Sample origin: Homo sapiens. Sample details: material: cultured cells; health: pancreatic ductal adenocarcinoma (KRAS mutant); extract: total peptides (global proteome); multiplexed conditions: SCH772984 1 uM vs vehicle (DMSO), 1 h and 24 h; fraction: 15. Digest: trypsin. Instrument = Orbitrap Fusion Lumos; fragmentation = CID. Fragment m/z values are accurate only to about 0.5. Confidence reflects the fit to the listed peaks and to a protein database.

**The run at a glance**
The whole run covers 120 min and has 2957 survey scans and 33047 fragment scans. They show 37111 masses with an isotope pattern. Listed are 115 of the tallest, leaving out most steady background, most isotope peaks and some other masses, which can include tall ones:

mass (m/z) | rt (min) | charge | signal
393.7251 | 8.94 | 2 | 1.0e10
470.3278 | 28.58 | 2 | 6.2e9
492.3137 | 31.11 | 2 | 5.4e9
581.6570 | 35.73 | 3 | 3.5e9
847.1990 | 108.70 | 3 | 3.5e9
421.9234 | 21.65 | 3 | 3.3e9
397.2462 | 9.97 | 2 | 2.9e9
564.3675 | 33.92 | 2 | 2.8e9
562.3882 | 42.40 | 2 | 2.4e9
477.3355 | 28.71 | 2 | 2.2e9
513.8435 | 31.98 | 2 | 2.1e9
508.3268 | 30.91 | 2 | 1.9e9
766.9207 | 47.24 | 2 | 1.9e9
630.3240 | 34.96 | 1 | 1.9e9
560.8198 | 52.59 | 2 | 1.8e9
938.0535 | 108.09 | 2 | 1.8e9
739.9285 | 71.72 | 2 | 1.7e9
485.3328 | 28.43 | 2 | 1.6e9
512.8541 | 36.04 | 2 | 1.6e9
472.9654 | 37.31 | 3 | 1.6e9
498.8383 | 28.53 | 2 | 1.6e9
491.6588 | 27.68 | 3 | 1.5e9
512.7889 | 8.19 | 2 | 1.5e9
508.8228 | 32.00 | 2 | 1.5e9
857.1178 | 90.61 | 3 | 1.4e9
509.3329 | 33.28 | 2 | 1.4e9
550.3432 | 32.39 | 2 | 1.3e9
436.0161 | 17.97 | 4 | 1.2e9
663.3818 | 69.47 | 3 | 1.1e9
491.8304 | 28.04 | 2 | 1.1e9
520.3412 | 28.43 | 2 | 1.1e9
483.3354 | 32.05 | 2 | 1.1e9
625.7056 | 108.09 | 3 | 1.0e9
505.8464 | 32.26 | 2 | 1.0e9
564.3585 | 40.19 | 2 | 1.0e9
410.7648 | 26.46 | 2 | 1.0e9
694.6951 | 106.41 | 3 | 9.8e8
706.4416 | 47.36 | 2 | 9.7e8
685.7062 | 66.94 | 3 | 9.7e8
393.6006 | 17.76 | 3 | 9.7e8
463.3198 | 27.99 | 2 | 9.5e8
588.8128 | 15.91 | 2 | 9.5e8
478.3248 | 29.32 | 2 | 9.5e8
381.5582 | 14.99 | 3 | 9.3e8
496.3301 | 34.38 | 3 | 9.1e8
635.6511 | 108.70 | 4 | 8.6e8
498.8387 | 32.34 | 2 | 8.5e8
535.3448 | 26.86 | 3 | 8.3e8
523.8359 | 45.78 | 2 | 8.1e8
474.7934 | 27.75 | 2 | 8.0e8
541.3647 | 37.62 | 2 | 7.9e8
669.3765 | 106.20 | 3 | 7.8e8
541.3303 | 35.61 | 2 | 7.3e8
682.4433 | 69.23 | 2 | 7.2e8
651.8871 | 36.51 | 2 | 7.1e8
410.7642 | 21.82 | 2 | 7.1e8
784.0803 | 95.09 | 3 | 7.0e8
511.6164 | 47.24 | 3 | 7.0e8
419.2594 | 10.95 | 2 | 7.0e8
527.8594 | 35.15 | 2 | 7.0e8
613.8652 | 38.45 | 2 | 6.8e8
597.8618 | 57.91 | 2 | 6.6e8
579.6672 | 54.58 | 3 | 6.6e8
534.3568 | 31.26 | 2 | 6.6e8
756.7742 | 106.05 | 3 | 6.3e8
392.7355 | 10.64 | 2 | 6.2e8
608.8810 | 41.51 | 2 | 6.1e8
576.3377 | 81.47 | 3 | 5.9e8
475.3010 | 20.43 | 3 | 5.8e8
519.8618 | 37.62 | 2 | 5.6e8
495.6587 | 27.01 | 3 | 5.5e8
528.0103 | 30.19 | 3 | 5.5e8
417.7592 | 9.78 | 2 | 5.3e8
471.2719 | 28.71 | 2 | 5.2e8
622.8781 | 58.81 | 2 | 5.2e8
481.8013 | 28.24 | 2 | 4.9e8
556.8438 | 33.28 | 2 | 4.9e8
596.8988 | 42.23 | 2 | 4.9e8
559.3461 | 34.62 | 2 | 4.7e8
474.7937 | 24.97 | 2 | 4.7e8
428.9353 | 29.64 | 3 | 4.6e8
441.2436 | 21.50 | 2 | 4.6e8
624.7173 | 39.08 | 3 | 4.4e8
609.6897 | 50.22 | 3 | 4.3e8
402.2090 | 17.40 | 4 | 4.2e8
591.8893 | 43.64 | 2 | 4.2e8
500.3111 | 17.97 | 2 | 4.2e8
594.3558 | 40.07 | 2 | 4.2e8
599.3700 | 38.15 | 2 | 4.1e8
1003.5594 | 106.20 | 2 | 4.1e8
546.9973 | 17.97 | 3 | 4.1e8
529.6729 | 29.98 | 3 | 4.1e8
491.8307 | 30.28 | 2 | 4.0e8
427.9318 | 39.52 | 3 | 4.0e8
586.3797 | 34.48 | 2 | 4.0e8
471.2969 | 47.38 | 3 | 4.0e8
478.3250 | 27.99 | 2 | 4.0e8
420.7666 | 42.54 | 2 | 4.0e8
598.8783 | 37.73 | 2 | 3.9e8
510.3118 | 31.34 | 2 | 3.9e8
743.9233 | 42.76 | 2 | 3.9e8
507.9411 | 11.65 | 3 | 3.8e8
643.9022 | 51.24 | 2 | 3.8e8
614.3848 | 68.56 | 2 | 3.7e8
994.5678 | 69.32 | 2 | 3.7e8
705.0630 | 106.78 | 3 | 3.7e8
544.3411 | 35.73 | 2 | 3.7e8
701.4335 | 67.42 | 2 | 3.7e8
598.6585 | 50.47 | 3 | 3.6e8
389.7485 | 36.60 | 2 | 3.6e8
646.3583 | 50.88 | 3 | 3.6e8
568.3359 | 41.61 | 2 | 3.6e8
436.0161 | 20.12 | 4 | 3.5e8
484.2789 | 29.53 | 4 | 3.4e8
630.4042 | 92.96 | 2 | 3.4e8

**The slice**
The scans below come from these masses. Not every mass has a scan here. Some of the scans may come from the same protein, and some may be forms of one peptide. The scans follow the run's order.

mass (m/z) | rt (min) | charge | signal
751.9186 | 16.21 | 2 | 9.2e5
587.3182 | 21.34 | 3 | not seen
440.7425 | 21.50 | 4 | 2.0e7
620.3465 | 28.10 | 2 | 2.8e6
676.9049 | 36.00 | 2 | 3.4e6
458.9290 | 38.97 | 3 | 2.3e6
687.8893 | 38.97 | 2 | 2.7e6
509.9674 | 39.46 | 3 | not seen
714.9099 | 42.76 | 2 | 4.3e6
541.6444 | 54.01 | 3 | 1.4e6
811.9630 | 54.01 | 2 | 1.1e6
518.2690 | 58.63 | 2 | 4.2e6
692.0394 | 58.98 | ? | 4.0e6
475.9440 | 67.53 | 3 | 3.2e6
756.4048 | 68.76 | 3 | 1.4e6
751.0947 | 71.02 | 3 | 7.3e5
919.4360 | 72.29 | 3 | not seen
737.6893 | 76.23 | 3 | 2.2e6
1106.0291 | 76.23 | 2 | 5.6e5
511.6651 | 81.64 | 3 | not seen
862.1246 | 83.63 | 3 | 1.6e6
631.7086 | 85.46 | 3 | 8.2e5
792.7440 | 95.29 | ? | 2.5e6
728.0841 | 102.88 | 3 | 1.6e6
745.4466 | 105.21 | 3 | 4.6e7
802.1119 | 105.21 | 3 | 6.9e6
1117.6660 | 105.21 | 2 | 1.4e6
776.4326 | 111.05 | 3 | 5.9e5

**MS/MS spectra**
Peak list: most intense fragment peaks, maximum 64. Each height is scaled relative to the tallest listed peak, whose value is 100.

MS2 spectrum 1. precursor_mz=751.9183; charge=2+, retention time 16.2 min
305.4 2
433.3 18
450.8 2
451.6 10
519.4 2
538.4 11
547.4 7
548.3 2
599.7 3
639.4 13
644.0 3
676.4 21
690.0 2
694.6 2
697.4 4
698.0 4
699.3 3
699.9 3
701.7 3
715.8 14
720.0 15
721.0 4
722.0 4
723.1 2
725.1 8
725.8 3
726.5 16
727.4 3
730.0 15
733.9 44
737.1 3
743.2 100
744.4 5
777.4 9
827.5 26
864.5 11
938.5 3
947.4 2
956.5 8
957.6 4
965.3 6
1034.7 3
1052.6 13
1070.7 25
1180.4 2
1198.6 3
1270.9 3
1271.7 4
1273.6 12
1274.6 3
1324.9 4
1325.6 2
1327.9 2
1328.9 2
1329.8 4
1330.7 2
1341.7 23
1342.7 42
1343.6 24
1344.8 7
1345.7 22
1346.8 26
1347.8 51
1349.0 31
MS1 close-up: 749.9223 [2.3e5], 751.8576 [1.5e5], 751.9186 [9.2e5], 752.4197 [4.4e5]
Plausible peptides:
#1 [TMTpro]-QNETSTSK[TMTpro] | 0.99
Fragment annotation: 433.3 b_1, 451.6 y_1, 519.4 a_2, 538.4 y_2, 547.4 b_2, 548.3 b_2 isotope, 639.4 y_3, 676.4 b_3, 726.5 y_4, 727.4 y_4 isotope, 743.2 p-H2O++, 777.4 b_4, 827.5 y_5, 864.5 b_5, 938.5 y_6-H2O, 956.5 y_6, 957.6 y_6 isotope, 1052.6 b_7, 1070.7 y_7

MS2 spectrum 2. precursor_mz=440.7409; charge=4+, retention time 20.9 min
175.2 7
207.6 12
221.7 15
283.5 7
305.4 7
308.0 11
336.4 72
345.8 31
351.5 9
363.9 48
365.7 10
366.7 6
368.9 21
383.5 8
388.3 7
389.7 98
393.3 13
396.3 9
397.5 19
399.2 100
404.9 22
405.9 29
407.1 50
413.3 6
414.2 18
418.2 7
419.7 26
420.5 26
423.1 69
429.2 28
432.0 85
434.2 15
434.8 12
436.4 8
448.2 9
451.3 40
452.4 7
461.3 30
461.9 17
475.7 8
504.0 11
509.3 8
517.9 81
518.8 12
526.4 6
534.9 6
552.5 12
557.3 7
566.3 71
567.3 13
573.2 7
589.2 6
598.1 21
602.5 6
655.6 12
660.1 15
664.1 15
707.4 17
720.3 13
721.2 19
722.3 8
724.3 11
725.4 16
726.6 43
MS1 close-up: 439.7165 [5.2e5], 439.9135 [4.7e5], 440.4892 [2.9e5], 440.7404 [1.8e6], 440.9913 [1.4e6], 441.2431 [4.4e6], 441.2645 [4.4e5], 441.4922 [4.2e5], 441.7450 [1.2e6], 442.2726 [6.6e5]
Plausible peptides:
#1 [TMTpro]-HDVHQIC[Carbamidomethyl]DK[TMTpro] | 0.99
Fragment annotation: 221.7 b_1++, 345.8 b_6+++, 363.9 y_3++, 388.3 b_4-H2O++, 397.5 b_4++, 399.2 b_7+++, 420.5 y_4++, 436.4 p-H2O++++, 451.3 y_1, 452.4 y_1 isotope, 461.3 b_5++, 517.9 b_6++, 557.3 b_2, 566.3 y_2, 567.3 y_2 isotope, 598.1 b_7++, 602.5 y_7++, 655.6 b_8++, 660.1 y_8++, 726.6 y_3

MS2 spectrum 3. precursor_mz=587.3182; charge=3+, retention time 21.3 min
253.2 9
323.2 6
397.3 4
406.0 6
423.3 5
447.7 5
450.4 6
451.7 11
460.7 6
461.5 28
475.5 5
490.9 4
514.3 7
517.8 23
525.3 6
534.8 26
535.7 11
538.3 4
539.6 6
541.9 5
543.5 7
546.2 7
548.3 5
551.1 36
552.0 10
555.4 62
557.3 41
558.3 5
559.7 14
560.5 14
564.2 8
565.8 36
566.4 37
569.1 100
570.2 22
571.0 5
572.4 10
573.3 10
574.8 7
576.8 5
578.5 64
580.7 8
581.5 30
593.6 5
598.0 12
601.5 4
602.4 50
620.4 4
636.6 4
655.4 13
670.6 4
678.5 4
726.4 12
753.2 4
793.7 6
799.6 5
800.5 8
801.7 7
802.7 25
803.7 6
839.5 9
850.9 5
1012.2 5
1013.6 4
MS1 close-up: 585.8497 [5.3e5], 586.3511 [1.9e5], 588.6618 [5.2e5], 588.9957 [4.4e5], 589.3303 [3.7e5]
Same neutral mass as scan 2, at another charge and at about the same time. The peaks in common include scan 2's b_4++, b_5++, b_6++, b_7++, b_8++, y_2, y_3 and y_7++.
Plausible peptides:
#1 [TMTpro]-HDVHQIC[Carbamidomethyl]DK[TMTpro] | 0.98
Fragment annotation: 397.3 b_4++, 461.5 b_5++, 517.8 b_6++, 557.3 b_2, 558.3 b_2 isotope, 566.4 y_2, 581.5 p-H2O+++, 598.0 b_7++, 602.4 y_7++, 655.4 b_8++, 726.4 y_3, 839.5 y_4

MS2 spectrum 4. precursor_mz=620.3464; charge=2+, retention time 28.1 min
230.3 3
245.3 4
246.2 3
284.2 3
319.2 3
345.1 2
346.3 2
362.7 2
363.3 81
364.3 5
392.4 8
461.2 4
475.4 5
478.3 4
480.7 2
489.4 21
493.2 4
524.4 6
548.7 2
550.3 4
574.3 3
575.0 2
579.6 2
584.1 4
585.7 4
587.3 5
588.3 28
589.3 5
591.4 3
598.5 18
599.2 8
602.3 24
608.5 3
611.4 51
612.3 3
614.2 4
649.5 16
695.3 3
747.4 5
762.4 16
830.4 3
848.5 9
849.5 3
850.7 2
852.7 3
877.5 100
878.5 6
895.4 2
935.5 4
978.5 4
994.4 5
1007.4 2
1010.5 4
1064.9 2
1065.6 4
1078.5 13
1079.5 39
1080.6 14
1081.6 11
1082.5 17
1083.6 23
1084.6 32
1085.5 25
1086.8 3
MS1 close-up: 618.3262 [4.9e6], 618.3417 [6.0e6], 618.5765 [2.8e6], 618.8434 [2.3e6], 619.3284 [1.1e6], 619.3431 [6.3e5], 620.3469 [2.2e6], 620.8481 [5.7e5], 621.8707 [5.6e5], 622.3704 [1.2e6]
Plausible peptides:
#1 [TMTpro]-STGVLDTSR | 0.99
Fragment annotation: 245.3 y_2-NH3, 363.3 y_3, 392.4 b_1, 461.2 y_4-NH3, 475.4 b_2-H2O, 478.3 y_4, 493.2 b_2, 550.3 b_3, 574.3 y_5-NH3, 591.4 y_5, 611.4 p-H2O++, 649.5 b_4, 747.4 y_7, 762.4 b_5, 848.5 y_8, 849.5 y_8 isotope, 877.5 b_6, 878.5 b_6 isotope, 978.5 b_7, 1065.6 b_8

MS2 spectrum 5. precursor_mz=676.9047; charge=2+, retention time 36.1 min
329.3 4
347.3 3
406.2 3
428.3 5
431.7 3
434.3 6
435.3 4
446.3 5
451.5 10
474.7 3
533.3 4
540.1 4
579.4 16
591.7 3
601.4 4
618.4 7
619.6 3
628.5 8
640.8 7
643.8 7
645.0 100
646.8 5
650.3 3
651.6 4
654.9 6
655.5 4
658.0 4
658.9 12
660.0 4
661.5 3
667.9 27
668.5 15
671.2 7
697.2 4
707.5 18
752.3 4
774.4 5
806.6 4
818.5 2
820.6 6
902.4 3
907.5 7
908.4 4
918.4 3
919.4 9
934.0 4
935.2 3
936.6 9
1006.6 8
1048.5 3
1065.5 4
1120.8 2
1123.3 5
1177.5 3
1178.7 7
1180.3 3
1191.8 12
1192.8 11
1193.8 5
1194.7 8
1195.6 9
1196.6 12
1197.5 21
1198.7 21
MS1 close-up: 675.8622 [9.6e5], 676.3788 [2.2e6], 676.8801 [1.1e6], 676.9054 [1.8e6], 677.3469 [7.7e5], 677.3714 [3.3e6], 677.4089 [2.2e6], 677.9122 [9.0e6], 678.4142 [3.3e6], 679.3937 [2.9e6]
Plausible peptides: not identified

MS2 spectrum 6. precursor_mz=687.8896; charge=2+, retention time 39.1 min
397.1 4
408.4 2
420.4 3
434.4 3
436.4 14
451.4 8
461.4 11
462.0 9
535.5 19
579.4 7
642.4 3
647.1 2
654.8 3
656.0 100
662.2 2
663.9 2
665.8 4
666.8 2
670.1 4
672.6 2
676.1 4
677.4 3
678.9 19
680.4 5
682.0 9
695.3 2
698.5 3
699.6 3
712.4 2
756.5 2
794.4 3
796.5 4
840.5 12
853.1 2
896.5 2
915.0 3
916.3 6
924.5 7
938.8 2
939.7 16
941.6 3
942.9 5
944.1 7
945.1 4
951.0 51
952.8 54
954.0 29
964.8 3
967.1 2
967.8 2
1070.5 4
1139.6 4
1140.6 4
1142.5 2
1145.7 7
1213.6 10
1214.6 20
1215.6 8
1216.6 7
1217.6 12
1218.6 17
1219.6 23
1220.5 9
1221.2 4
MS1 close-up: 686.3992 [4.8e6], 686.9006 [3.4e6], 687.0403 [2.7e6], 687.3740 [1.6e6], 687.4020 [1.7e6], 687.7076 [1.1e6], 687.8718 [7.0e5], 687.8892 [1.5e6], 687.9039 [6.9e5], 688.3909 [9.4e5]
Plausible peptides:
#1 [TMTpro]-MVC[Carbamidomethyl]TGAK[TMTpro] | 0.98
Fragment annotation: 408.4 a_1, 434.4 y_1-NH3, 436.4 b_1, 451.4 y_1, 461.4 y_6-H2O++, 535.5 b_2, 579.4 y_3, 678.9 p-H2O++, 796.5 b_4, 840.5 y_5, 896.5 a_6, 924.5 b_6, 939.7 y_6

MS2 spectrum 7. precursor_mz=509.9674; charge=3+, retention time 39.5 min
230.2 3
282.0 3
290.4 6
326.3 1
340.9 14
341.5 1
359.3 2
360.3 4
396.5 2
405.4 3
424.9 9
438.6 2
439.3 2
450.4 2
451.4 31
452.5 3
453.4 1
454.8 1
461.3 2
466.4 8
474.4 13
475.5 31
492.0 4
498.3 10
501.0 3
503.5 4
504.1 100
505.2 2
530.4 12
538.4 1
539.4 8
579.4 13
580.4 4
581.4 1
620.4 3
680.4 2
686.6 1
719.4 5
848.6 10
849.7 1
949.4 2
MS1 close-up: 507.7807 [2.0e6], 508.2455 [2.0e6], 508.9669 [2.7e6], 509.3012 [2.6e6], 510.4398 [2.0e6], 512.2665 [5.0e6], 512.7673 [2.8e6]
Plausible peptides:
#1 [TMTpro]-SVEVETQK[TMTpro] | 0.98
Fragment annotation: 290.4 y_2++, 340.9 y_3++, 360.3 b_4++, 405.4 y_4++, 424.9 b_5++, 451.4 y_1, 452.5 y_1 isotope, 466.4 b_6-H2O++, 475.5 b_6++, 504.1 p-H2O+++, 530.4 b_7-H2O++, 539.4 b_7++, 579.4 y_2, 580.4 y_2 isotope, 620.4 b_3, 680.4 y_3, 719.4 b_4, 848.6 b_5, 849.7 b_5 isotope, 949.4 b_6

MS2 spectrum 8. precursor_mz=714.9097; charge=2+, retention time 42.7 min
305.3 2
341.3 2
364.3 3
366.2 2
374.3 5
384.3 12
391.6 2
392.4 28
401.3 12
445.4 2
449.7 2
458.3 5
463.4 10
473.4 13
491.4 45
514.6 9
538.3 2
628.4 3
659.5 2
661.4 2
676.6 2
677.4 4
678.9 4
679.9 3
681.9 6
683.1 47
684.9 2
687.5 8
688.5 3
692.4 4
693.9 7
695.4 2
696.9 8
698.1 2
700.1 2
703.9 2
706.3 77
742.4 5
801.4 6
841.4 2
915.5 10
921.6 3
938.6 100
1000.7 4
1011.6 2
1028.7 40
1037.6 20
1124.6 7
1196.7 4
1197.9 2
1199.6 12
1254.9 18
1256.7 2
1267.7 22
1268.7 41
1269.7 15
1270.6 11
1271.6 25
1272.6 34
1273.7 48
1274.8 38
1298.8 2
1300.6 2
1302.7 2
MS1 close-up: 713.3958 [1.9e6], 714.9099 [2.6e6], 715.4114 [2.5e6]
Plausible peptides:
#1 [TMTpro]-SVPVNNLPER | 0.99
Fragment annotation: 364.3 a_1, 384.3 y_3-NH3, 392.4 b_1, 401.3 y_3, 463.4 a_2, 473.4 b_2-H2O, 491.4 b_2, 628.4 y_5, 659.5 a_4, 687.5 b_4, 688.5 b_4 isotope, 706.3 p-H2O++, 742.4 y_6, 841.4 y_7, 915.5 b_6, 921.6 y_8-NH3, 938.6 y_8, 1000.7 a_7, 1028.7 b_7, 1037.6 y_9, 1254.9 b_9

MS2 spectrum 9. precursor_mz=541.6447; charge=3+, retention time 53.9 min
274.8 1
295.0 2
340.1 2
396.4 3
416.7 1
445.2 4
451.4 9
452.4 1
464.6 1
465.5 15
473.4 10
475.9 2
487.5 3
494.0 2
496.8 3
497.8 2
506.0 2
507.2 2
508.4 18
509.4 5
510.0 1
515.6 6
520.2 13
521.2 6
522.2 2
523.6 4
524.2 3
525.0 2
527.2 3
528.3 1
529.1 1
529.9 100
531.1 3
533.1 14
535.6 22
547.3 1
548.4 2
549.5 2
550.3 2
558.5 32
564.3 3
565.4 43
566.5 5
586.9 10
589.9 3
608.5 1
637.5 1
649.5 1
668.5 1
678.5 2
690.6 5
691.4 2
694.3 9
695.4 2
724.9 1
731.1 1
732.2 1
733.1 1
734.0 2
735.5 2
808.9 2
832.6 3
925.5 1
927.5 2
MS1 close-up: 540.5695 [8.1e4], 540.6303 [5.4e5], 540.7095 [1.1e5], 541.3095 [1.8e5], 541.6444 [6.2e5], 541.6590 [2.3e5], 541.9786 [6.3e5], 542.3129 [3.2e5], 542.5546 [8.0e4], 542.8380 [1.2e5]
Plausible peptides:
#1 [TMTpro]-MNSGPPGLGGK[TMTpro] | 0.99
Fragment annotation: 396.4 b_5++, 451.4 y_1, 452.4 y_1 isotope, 465.5 y_7++, 473.4 b_7++, 494.0 y_8++, 508.4 y_2, 509.4 y_2 isotope, 529.9 b_8++, 535.6 p-H2O+++, 548.4 y_3-NH3, 550.3 b_2, 558.5 b_9++, 565.4 y_3, 566.5 y_3 isotope, 586.9 b_10++, 694.3 b_4, 695.4 b_4 isotope, 832.6 y_6

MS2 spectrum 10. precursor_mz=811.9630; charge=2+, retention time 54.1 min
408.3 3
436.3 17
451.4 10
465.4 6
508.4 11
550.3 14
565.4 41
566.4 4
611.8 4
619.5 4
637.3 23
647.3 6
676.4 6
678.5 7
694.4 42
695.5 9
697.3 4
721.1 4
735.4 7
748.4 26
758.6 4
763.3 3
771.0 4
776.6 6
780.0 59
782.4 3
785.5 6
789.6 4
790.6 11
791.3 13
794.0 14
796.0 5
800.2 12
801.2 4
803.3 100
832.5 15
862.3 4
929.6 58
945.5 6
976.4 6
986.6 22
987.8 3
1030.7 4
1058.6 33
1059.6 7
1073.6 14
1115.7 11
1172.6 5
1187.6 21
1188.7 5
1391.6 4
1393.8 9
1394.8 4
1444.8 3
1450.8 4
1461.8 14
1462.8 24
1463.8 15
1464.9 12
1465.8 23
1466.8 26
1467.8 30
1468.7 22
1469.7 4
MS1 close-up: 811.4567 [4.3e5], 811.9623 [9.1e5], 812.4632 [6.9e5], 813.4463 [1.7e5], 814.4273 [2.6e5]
The same neutral mass as scan 9, at another charge and at about the same time. Recurring here: scan 9's b_2, b_4, y_1, y_2, y_3, y_6 and y_7++.
Plausible peptides:
#1 [TMTpro]-MNSGPPGLGGK[TMTpro] | 0.99
Fragment annotation: 408.3 a_1, 436.3 b_1, 451.4 y_1, 465.4 y_7++, 508.4 y_2, 550.3 b_2, 565.4 y_3, 566.4 y_3 isotope, 637.3 b_3, 676.4 b_4-H2O, 678.5 y_4, 694.4 b_4, 695.5 b_4 isotope, 735.4 y_5, 791.3 b_5, 803.3 p-H2O++, 832.5 y_6, 929.6 y_7, 945.5 b_7, 986.6 y_8, 987.8 y_8 isotope, 1058.6 b_8, 1059.6 b_8 isotope, 1073.6 y_9, 1115.7 b_9, 1172.6 b_10, 1187.6 y_10, 1188.7 y_10 isotope

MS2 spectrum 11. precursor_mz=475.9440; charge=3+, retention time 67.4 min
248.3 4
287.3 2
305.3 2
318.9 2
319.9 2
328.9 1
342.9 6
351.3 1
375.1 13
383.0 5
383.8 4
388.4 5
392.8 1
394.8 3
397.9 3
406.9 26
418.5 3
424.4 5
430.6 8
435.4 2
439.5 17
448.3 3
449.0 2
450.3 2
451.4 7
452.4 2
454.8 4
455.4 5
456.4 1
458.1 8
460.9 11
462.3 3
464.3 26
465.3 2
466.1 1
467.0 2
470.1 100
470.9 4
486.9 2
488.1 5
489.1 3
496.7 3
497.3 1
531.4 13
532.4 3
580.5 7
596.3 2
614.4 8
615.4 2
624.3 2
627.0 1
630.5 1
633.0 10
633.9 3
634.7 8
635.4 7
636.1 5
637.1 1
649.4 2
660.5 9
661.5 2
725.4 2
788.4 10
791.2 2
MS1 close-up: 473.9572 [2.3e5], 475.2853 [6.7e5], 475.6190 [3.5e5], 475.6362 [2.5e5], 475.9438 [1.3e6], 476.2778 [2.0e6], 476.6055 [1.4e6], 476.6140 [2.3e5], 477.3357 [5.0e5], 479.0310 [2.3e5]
Plausible peptides: no reliable match

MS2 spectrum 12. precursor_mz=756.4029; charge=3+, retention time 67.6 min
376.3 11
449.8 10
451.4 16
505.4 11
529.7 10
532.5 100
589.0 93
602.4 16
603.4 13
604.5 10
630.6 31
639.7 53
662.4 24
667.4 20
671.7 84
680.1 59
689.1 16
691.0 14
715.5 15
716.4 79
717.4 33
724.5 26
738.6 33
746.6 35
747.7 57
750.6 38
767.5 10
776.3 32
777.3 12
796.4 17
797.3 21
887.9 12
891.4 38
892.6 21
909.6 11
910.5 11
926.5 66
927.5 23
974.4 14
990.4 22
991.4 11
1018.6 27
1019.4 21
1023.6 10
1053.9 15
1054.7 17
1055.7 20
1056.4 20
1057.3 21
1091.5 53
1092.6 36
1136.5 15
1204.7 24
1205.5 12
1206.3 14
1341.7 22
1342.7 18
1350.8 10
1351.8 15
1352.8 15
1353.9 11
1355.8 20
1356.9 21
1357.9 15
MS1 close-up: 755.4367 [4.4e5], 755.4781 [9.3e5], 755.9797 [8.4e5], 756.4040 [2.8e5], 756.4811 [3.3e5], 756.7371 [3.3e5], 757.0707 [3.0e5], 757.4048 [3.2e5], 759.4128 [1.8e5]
Plausible peptides:
#1 [TMTpro]-EAPNPIHLTVDTSLQN[Deamidated]GR | 0.95
Fragment annotation: 505.4 b_2, 532.5 b_7++, 589.0 b_8++, 602.4 b_3, 630.6 b_9-H2O++, 639.7 b_9++, 662.4 y_12-H2O++, 671.7 y_12++, 680.1 b_10-H2O++, 689.1 b_10++, 716.4 b_4, 717.4 b_4 isotope, 746.6 b_11++, 750.6 p-H2O+++, 767.5 y_14-H2O++, 776.3 y_7, 777.3 y_7 isotope, 796.4 b_5-NH3, 887.9 b_14-H2O++, 891.4 y_8, 892.6 y_8 isotope, 926.5 b_6, 927.5 b_6 isotope, 990.4 y_9, 991.4 y_9 isotope, 1018.6 b_16++, 1091.5 y_10, 1092.6 y_10 isotope, 1204.7 y_11, 1341.7 y_12, 1342.7 y_12 isotope

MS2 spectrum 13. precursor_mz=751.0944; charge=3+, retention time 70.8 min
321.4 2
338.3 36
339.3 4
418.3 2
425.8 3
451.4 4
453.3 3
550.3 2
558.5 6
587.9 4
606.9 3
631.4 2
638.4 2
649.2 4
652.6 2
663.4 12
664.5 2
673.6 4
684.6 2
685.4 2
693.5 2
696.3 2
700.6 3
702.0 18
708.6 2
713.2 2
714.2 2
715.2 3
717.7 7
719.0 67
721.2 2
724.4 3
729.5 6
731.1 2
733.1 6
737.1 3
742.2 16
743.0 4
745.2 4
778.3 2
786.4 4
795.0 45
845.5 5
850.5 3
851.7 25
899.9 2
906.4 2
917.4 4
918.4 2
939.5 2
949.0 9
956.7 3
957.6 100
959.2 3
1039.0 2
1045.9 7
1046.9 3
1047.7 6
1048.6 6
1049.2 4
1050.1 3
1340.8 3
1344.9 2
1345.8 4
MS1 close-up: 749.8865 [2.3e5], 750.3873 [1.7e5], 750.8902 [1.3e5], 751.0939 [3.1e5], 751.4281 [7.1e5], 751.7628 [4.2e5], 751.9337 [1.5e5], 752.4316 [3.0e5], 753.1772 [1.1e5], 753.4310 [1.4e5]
Plausible peptides:
#1 [TMTpro]-LK[TMTpro]PNLGNGADLPN[Deamidated]YR | 0.99
Fragment annotation: 338.3 y_2, 418.3 b_1, 453.3 y_3, 550.3 y_4, 663.4 y_5, 664.5 y_5 isotope, 673.6 b_7++, 795.0 b_10++, 850.5 b_2, 851.7 b_11++, 906.4 y_8, 917.4 y_14++, 949.0 b_13-H2O++ or b_13-NH3++, 957.6 b_13++, 1345.8 b_7

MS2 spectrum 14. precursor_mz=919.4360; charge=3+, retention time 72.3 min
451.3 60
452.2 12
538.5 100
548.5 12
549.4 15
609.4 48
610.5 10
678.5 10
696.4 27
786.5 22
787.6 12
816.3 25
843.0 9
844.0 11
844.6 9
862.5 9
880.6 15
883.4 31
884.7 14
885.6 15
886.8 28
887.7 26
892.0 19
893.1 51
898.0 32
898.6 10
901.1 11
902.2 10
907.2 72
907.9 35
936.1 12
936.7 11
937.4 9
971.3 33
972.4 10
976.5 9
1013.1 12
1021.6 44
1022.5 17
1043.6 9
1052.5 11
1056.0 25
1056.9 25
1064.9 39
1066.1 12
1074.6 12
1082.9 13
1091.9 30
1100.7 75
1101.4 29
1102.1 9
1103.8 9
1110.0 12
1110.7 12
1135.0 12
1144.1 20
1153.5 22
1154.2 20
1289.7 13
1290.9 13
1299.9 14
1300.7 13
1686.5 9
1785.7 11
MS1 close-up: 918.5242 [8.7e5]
Plausible peptides: unidentified

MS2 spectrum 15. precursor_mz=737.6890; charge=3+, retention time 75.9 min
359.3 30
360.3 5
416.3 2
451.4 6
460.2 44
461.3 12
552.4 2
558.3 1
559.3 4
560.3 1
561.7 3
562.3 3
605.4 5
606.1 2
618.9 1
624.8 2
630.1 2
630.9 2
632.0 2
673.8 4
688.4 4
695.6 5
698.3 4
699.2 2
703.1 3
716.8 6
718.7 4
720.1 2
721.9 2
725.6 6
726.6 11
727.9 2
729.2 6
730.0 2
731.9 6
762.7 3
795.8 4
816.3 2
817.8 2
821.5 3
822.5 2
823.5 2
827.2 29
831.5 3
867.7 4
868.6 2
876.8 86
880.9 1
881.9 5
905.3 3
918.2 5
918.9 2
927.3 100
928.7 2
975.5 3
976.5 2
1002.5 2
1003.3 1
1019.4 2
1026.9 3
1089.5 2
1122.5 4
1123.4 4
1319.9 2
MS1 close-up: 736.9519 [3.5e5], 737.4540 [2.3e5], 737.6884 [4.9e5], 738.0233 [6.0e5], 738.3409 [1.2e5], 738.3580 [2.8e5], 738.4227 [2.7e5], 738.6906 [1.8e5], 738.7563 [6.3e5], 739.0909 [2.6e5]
Plausible peptides:
#1 [TMTpro]-DFSASYFSGEQEVTPSR | 0.99
Fragment annotation: 359.3 y_3, 360.3 y_3 isotope, 460.2 y_4, 461.3 y_4 isotope, 559.3 y_5, 560.3 y_5 isotope, 605.4 b_8++, 688.4 y_6, 698.3 b_10++, 816.3 y_7, 827.2 b_12++, 876.8 b_13++, 927.3 b_14++, 1002.5 y_9, 1003.3 y_9 isotope, 1089.5 y_10, 1122.5 b_7

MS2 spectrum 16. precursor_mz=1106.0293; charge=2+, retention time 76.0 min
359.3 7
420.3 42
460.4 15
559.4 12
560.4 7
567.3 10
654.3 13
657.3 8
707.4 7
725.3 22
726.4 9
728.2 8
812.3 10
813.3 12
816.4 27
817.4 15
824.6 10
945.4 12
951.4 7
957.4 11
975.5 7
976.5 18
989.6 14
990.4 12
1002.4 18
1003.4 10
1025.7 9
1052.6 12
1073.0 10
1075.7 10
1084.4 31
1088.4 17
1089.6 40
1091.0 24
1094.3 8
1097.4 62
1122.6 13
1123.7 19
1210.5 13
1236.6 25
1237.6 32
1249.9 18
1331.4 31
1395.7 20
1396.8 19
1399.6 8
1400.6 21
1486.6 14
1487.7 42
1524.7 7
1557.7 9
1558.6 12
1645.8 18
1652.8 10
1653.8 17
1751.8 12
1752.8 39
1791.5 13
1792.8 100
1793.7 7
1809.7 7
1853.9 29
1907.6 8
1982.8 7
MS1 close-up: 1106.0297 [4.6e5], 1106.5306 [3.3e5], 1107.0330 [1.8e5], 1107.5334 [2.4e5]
The same neutral mass as scan 15, at another charge and at about the same time. Recurring here: scan 15's b_7, y_3, y_4, y_5, y_7, y_9 and y_10.
Plausible peptides:
#1 [TMTpro]-DFSASYFSGEQEVTPSR | 0.99
Fragment annotation: 359.3 y_3, 420.3 b_1, 460.4 y_4, 559.4 y_5, 567.3 b_2, 654.3 b_3, 707.4 b_4-H2O, 725.3 b_4, 726.4 b_4 isotope, 812.3 b_5, 816.4 y_7, 817.4 y_7 isotope, 945.4 y_8, 957.4 b_6-H2O, 975.5 b_6, 1002.4 y_9, 1003.4 y_9 isotope, 1089.6 y_10, 1097.4 p-H2O++, 1122.6 b_7, 1236.6 y_11, 1395.7 b_10, 1396.8 b_10 isotope, 1399.6 y_12, 1486.6 y_13, 1557.7 y_14, 1652.8 b_12, 1751.8 b_13

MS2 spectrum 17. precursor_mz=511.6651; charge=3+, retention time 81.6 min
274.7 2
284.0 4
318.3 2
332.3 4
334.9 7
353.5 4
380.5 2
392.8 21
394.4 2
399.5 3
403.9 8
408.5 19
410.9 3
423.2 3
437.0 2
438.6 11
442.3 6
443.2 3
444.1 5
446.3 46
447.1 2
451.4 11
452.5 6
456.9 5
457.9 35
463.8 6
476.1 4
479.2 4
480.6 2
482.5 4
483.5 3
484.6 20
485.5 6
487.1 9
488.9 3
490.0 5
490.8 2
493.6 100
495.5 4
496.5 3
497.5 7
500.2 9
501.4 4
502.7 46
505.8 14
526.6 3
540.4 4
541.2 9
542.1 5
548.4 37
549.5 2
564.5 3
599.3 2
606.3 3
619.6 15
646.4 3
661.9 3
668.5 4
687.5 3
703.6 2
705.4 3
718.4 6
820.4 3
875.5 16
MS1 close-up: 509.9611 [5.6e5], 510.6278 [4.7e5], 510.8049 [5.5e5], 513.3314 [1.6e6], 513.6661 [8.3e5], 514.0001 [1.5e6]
Plausible peptides:
#1 [TMTpro]-LLHFVAPK[TMTpro] | 0.95
Fragment annotation: 408.5 b_4++, 451.4 y_1, 457.9 b_5++, 484.6 b_6-H2O++, 493.6 b_6++, 505.8 p-H2O+++, 548.4 y_2, 549.5 y_2 isotope, 619.6 y_3, 668.5 b_3, 718.4 y_4

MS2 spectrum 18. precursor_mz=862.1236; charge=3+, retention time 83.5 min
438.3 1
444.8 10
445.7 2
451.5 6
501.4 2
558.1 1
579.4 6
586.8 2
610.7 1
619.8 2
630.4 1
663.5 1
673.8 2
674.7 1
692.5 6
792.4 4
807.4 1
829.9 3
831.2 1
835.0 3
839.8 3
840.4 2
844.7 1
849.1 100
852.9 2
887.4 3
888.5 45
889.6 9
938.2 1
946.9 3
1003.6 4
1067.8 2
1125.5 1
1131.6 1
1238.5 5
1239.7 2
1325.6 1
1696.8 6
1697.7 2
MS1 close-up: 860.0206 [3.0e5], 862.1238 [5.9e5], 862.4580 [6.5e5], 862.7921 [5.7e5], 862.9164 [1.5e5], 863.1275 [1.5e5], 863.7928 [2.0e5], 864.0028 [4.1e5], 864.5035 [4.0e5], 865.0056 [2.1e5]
Plausible peptides:
#1 [TMTpro]-SSEDATDDISSGNIPVLQK[TMTpro] | 0.99
Fragment annotation: 444.8 y_5++, 451.5 y_1, 501.4 y_6++, 579.4 y_2, 619.8 b_9++, 692.5 y_3, 792.4 b_13++, 839.8 b_14-H2O++, 849.1 b_14++, 888.5 y_5, 889.6 y_5 isotope, 946.9 b_16++, 1003.6 b_17++, 1125.5 b_8, 1238.5 b_9, 1239.7 b_9 isotope, 1696.8 b_14, 1697.7 b_14 isotope

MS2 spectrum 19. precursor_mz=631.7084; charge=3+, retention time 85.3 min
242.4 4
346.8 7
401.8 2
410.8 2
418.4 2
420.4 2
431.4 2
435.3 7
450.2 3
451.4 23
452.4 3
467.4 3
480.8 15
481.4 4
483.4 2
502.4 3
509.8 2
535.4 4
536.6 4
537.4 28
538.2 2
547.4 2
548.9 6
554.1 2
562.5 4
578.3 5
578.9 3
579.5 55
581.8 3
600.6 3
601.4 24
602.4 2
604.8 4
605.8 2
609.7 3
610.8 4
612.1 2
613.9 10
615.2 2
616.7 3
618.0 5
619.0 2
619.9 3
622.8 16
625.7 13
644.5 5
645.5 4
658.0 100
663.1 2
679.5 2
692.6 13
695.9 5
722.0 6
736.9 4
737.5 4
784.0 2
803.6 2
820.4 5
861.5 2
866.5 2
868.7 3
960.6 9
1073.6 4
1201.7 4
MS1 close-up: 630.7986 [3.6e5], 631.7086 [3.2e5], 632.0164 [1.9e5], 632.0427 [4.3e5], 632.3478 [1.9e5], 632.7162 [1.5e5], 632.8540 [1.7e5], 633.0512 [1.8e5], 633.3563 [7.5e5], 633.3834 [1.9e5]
Plausible peptides:
#1 [TMTpro]-LEGPC[Carbamidomethyl]VLQIQK[TMTpro] | 0.99
Fragment annotation: 418.4 b_1, 451.4 y_1, 452.4 y_1 isotope, 467.4 y_5++, 480.8 b_6++, 537.4 b_7++, 547.4 b_2, 579.5 y_2, 601.4 b_8++, 625.7 p-H2O+++, 658.0 b_9++, 692.6 y_3, 722.0 b_10++, 803.6 y_4-NH3, 861.5 b_5, 960.6 b_6, 1073.6 b_7, 1201.7 b_8

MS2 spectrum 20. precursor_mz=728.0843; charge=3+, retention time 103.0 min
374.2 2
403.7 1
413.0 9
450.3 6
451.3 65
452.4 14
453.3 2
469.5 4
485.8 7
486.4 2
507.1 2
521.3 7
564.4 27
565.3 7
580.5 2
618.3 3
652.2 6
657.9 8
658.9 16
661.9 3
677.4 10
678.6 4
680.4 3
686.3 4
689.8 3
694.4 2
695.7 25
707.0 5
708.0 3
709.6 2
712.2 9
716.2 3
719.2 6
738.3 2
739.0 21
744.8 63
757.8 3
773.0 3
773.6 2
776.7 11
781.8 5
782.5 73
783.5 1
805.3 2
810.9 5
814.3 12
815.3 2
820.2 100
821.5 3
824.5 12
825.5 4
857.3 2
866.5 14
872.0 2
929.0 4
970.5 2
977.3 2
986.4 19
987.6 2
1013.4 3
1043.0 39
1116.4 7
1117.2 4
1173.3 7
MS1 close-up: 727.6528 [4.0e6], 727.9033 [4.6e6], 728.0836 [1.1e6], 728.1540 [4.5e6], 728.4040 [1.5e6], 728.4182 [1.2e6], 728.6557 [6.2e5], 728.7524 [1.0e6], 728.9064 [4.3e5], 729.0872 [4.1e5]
Plausible peptides:
#1 [TMTpro]-VTIPALAAQFN[Deamidated]GNEK[TMTpro] | 0.95
#2 [TMTpro]-VTIPALAAQFNGN[Deamidated]EK[TMTpro] | 0.05
Too few site-determining ions to place the modification firmly.
Fragment annotation (top candidate): 451.3 y_1, 452.4 y_1 isotope, 485.8 b_7++, 521.3 b_8++, 580.5 y_2, 618.3 b_3, 658.9 b_10++, 677.4 y_3-NH3, 678.6 y_3-NH3 isotope, 694.4 y_3, 744.8 b_12++, 782.5 y_12++, 866.5 y_5 or b_14++, 1013.4 y_6

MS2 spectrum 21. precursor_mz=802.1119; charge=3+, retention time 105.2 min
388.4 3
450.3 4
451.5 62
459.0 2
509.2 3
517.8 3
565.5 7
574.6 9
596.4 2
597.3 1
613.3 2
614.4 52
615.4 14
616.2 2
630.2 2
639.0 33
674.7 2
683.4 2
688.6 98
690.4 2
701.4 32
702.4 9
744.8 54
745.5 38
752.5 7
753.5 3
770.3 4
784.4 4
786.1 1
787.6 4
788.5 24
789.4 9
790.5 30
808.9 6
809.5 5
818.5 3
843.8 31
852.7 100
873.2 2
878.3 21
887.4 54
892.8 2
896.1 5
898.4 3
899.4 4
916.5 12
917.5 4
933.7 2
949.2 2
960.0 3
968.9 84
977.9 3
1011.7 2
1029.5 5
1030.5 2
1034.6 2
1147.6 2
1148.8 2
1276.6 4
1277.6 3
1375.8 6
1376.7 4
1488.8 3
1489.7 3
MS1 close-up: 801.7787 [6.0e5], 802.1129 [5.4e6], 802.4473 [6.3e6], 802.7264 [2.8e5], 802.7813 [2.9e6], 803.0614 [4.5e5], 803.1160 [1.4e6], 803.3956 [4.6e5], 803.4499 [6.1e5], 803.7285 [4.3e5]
Plausible peptides:
#1 [TMTpro]-NASLQDTLEVLQSSYK[TMTpro] | 0.99
Fragment annotation: 451.5 y_1, 574.6 b_8++, 596.4 y_2-H2O, 614.4 y_2, 615.4 y_2 isotope, 639.0 b_9++, 683.4 y_3-H2O, 688.6 b_10++, 690.4 b_4, 701.4 y_3, 702.4 y_3 isotope, 744.8 b_11++, 788.5 y_4, 789.4 y_4 isotope, 790.5 a_5, 808.9 b_12++, 818.5 b_5, 843.8 b_13-H2O++, 852.7 b_13++, 896.1 b_14++, 899.4 y_5-NH3, 916.5 y_5, 917.5 y_5 isotope, 949.2 y_14-H2O++, 1029.5 y_6, 1030.5 y_6 isotope, 1034.6 b_7, 1147.6 b_8, 1148.8 b_8 isotope, 1276.6 b_9, 1277.6 b_9 isotope, 1375.8 b_10, 1376.7 b_10 isotope, 1488.8 b_11, 1489.7 b_11 isotope

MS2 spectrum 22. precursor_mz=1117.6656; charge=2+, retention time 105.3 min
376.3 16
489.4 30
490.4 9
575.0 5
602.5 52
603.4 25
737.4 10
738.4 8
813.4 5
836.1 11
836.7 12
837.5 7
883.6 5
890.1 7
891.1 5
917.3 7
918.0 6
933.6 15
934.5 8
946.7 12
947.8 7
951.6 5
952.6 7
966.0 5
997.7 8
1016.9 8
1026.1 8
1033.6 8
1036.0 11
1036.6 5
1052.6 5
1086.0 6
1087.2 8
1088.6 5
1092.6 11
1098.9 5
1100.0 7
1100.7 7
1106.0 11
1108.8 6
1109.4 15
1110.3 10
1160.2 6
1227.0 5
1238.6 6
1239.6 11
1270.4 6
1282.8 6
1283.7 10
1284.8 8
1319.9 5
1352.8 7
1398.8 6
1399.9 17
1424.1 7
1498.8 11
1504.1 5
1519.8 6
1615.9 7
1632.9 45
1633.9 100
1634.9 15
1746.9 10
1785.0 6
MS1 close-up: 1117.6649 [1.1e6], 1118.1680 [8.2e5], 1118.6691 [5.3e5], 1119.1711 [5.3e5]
Plausible peptides:
#1 [TMTpro]-ALIPLALEGTDVGQTK[TMTpro] | 0.99
Fragment annotation: 376.3 b_1, 489.4 b_2, 490.4 b_2 isotope, 602.5 b_3, 603.4 b_3 isotope, 737.4 y_4, 836.7 y_5, 883.6 b_6, 933.6 y_6-H2O, 951.6 y_6, 1052.6 y_7, 1092.6 y_8-NH3, 1238.6 y_9, 1283.7 b_10, 1284.8 b_10 isotope, 1398.8 b_11, 1615.9 y_13-NH3, 1632.9 y_13

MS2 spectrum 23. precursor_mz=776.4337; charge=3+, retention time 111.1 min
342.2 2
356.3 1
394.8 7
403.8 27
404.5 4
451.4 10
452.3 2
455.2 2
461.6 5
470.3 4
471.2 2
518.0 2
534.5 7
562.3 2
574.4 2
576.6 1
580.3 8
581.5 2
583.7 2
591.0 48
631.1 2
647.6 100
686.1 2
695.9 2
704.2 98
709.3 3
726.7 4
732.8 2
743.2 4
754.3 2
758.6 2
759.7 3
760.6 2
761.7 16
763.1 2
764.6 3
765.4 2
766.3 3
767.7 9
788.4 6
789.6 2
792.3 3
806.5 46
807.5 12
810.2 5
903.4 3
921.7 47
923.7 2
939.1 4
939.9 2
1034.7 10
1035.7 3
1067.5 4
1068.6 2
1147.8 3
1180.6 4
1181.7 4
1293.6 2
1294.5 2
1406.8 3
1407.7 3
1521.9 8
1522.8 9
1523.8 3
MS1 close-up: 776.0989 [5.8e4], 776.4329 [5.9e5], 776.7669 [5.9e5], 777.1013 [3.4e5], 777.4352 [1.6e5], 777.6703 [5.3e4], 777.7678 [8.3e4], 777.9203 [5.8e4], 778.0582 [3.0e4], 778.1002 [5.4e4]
Plausible peptides:
#1 [TMTpro]-VEQMFQILLDPEEK[TMTpro] | 0.99
Fragment annotation: 403.8 y_4++, 451.4 y_1, 452.3 y_1 isotope, 562.3 y_2-H2O, 574.4 y_7++, 580.3 y_2, 581.5 y_2 isotope, 591.0 b_7++, 647.6 b_8++, 704.2 b_9++, 709.3 y_3, 759.7 y_10-H2O++, 761.7 b_10++, 764.6 a_4, 788.4 y_4-H2O, 789.6 y_4-H2O isotope, 792.3 b_4, 806.5 y_4, 807.5 y_4 isotope, 810.2 b_11++, 903.4 y_5-H2O, 921.7 y_5, 939.1 b_13++, 1034.7 y_6, 1035.7 y_6 isotope, 1067.5 b_6, 1068.6 b_6 isotope, 1147.8 y_7, 1180.6 b_7, 1406.8 b_9, 1407.7 b_9 isotope, 1521.9 b_10, 1522.8 b_10 isotope

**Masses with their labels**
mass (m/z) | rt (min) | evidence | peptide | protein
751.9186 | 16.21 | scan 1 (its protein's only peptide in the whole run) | [TMTpro]-QNETSTSK[TMTpro] | PWWP2A (rests on one peptide)
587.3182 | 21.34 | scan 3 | [TMTpro]-HDVHQIC[Carbamidomethyl]DK[TMTpro] | CENPF
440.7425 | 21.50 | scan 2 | [TMTpro]-HDVHQIC[Carbamidomethyl]DK[TMTpro] | CENPF
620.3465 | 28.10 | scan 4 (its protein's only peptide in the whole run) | [TMTpro]-STGVLDTSR | TRIO (rests on one peptide)
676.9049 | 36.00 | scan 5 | unknown | -
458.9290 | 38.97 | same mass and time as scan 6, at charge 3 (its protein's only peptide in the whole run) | [TMTpro]-MVC[Carbamidomethyl]TGAK[TMTpro] | TBP (or a close relative) (rests on one peptide)
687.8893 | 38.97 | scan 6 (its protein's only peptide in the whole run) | [TMTpro]-MVC[Carbamidomethyl]TGAK[TMTpro] | TBP (or a close relative) (rests on one peptide)
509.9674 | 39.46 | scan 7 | [TMTpro]-SVEVETQK[TMTpro] | CENPF
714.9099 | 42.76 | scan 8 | [TMTpro]-SVPVNNLPER | CENPF
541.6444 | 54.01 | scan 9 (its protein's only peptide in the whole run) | [TMTpro]-MNSGPPGLGGK[TMTpro] | RRS1 (rests on one peptide)
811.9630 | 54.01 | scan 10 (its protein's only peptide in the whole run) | [TMTpro]-MNSGPPGLGGK[TMTpro] | RRS1 (rests on one peptide)
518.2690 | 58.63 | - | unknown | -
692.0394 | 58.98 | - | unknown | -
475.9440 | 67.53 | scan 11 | unknown | -
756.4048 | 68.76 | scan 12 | [TMTpro]-EAPNPIHLTVDTSLQN[Deamidated]GR | EIF3F
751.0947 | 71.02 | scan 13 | [TMTpro]-LK[TMTpro]PNLGNGADLPN[Deamidated]YR | NUDC
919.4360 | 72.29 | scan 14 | unknown | -
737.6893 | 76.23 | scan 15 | [TMTpro]-DFSASYFSGEQEVTPSR | CENPF
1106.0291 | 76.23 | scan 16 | [TMTpro]-DFSASYFSGEQEVTPSR | CENPF
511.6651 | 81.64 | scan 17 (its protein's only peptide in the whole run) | [TMTpro]-LLHFVAPK[TMTpro] | PLCE1 (rests on one peptide)
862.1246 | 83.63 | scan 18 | [TMTpro]-SSEDATDDISSGNIPVLQK[TMTpro] | MIB1
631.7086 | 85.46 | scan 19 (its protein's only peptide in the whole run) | [TMTpro]-LEGPC[Carbamidomethyl]VLQIQK[TMTpro] | TDRD3 (rests on one peptide)
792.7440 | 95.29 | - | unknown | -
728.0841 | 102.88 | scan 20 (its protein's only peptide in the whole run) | [TMTpro]-VTIPALAAQFN[Deamidated]GNEK[TMTpro] (site uncertain) | SHB (rests on one peptide)
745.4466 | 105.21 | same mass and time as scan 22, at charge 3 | [TMTpro]-ALIPLALEGTDVGQTK[TMTpro] | UNC45A
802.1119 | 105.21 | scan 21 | [TMTpro]-NASLQDTLEVLQSSYK[TMTpro] | CENPF
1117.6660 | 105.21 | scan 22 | [TMTpro]-ALIPLALEGTDVGQTK[TMTpro] | UNC45A
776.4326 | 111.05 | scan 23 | [TMTpro]-VEQMFQILLDPEEK[TMTpro] | UNC45A

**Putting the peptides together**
- Scans 2, 3, 7, 8, 15, 16 and 21: 5 peptides of Centromere protein F (CENPF, P49454). These scans cover residues 240-256, 690-697, 1688-1696, 2576-2591 and 3069-3078 of its 3114 residues.
- Scans 22 and 23: 2 peptides of Protein unc-45 homolog A (UNC45A, Q9H3U1). These scans cover residues 153-166 and 692-707 of its 944 residues.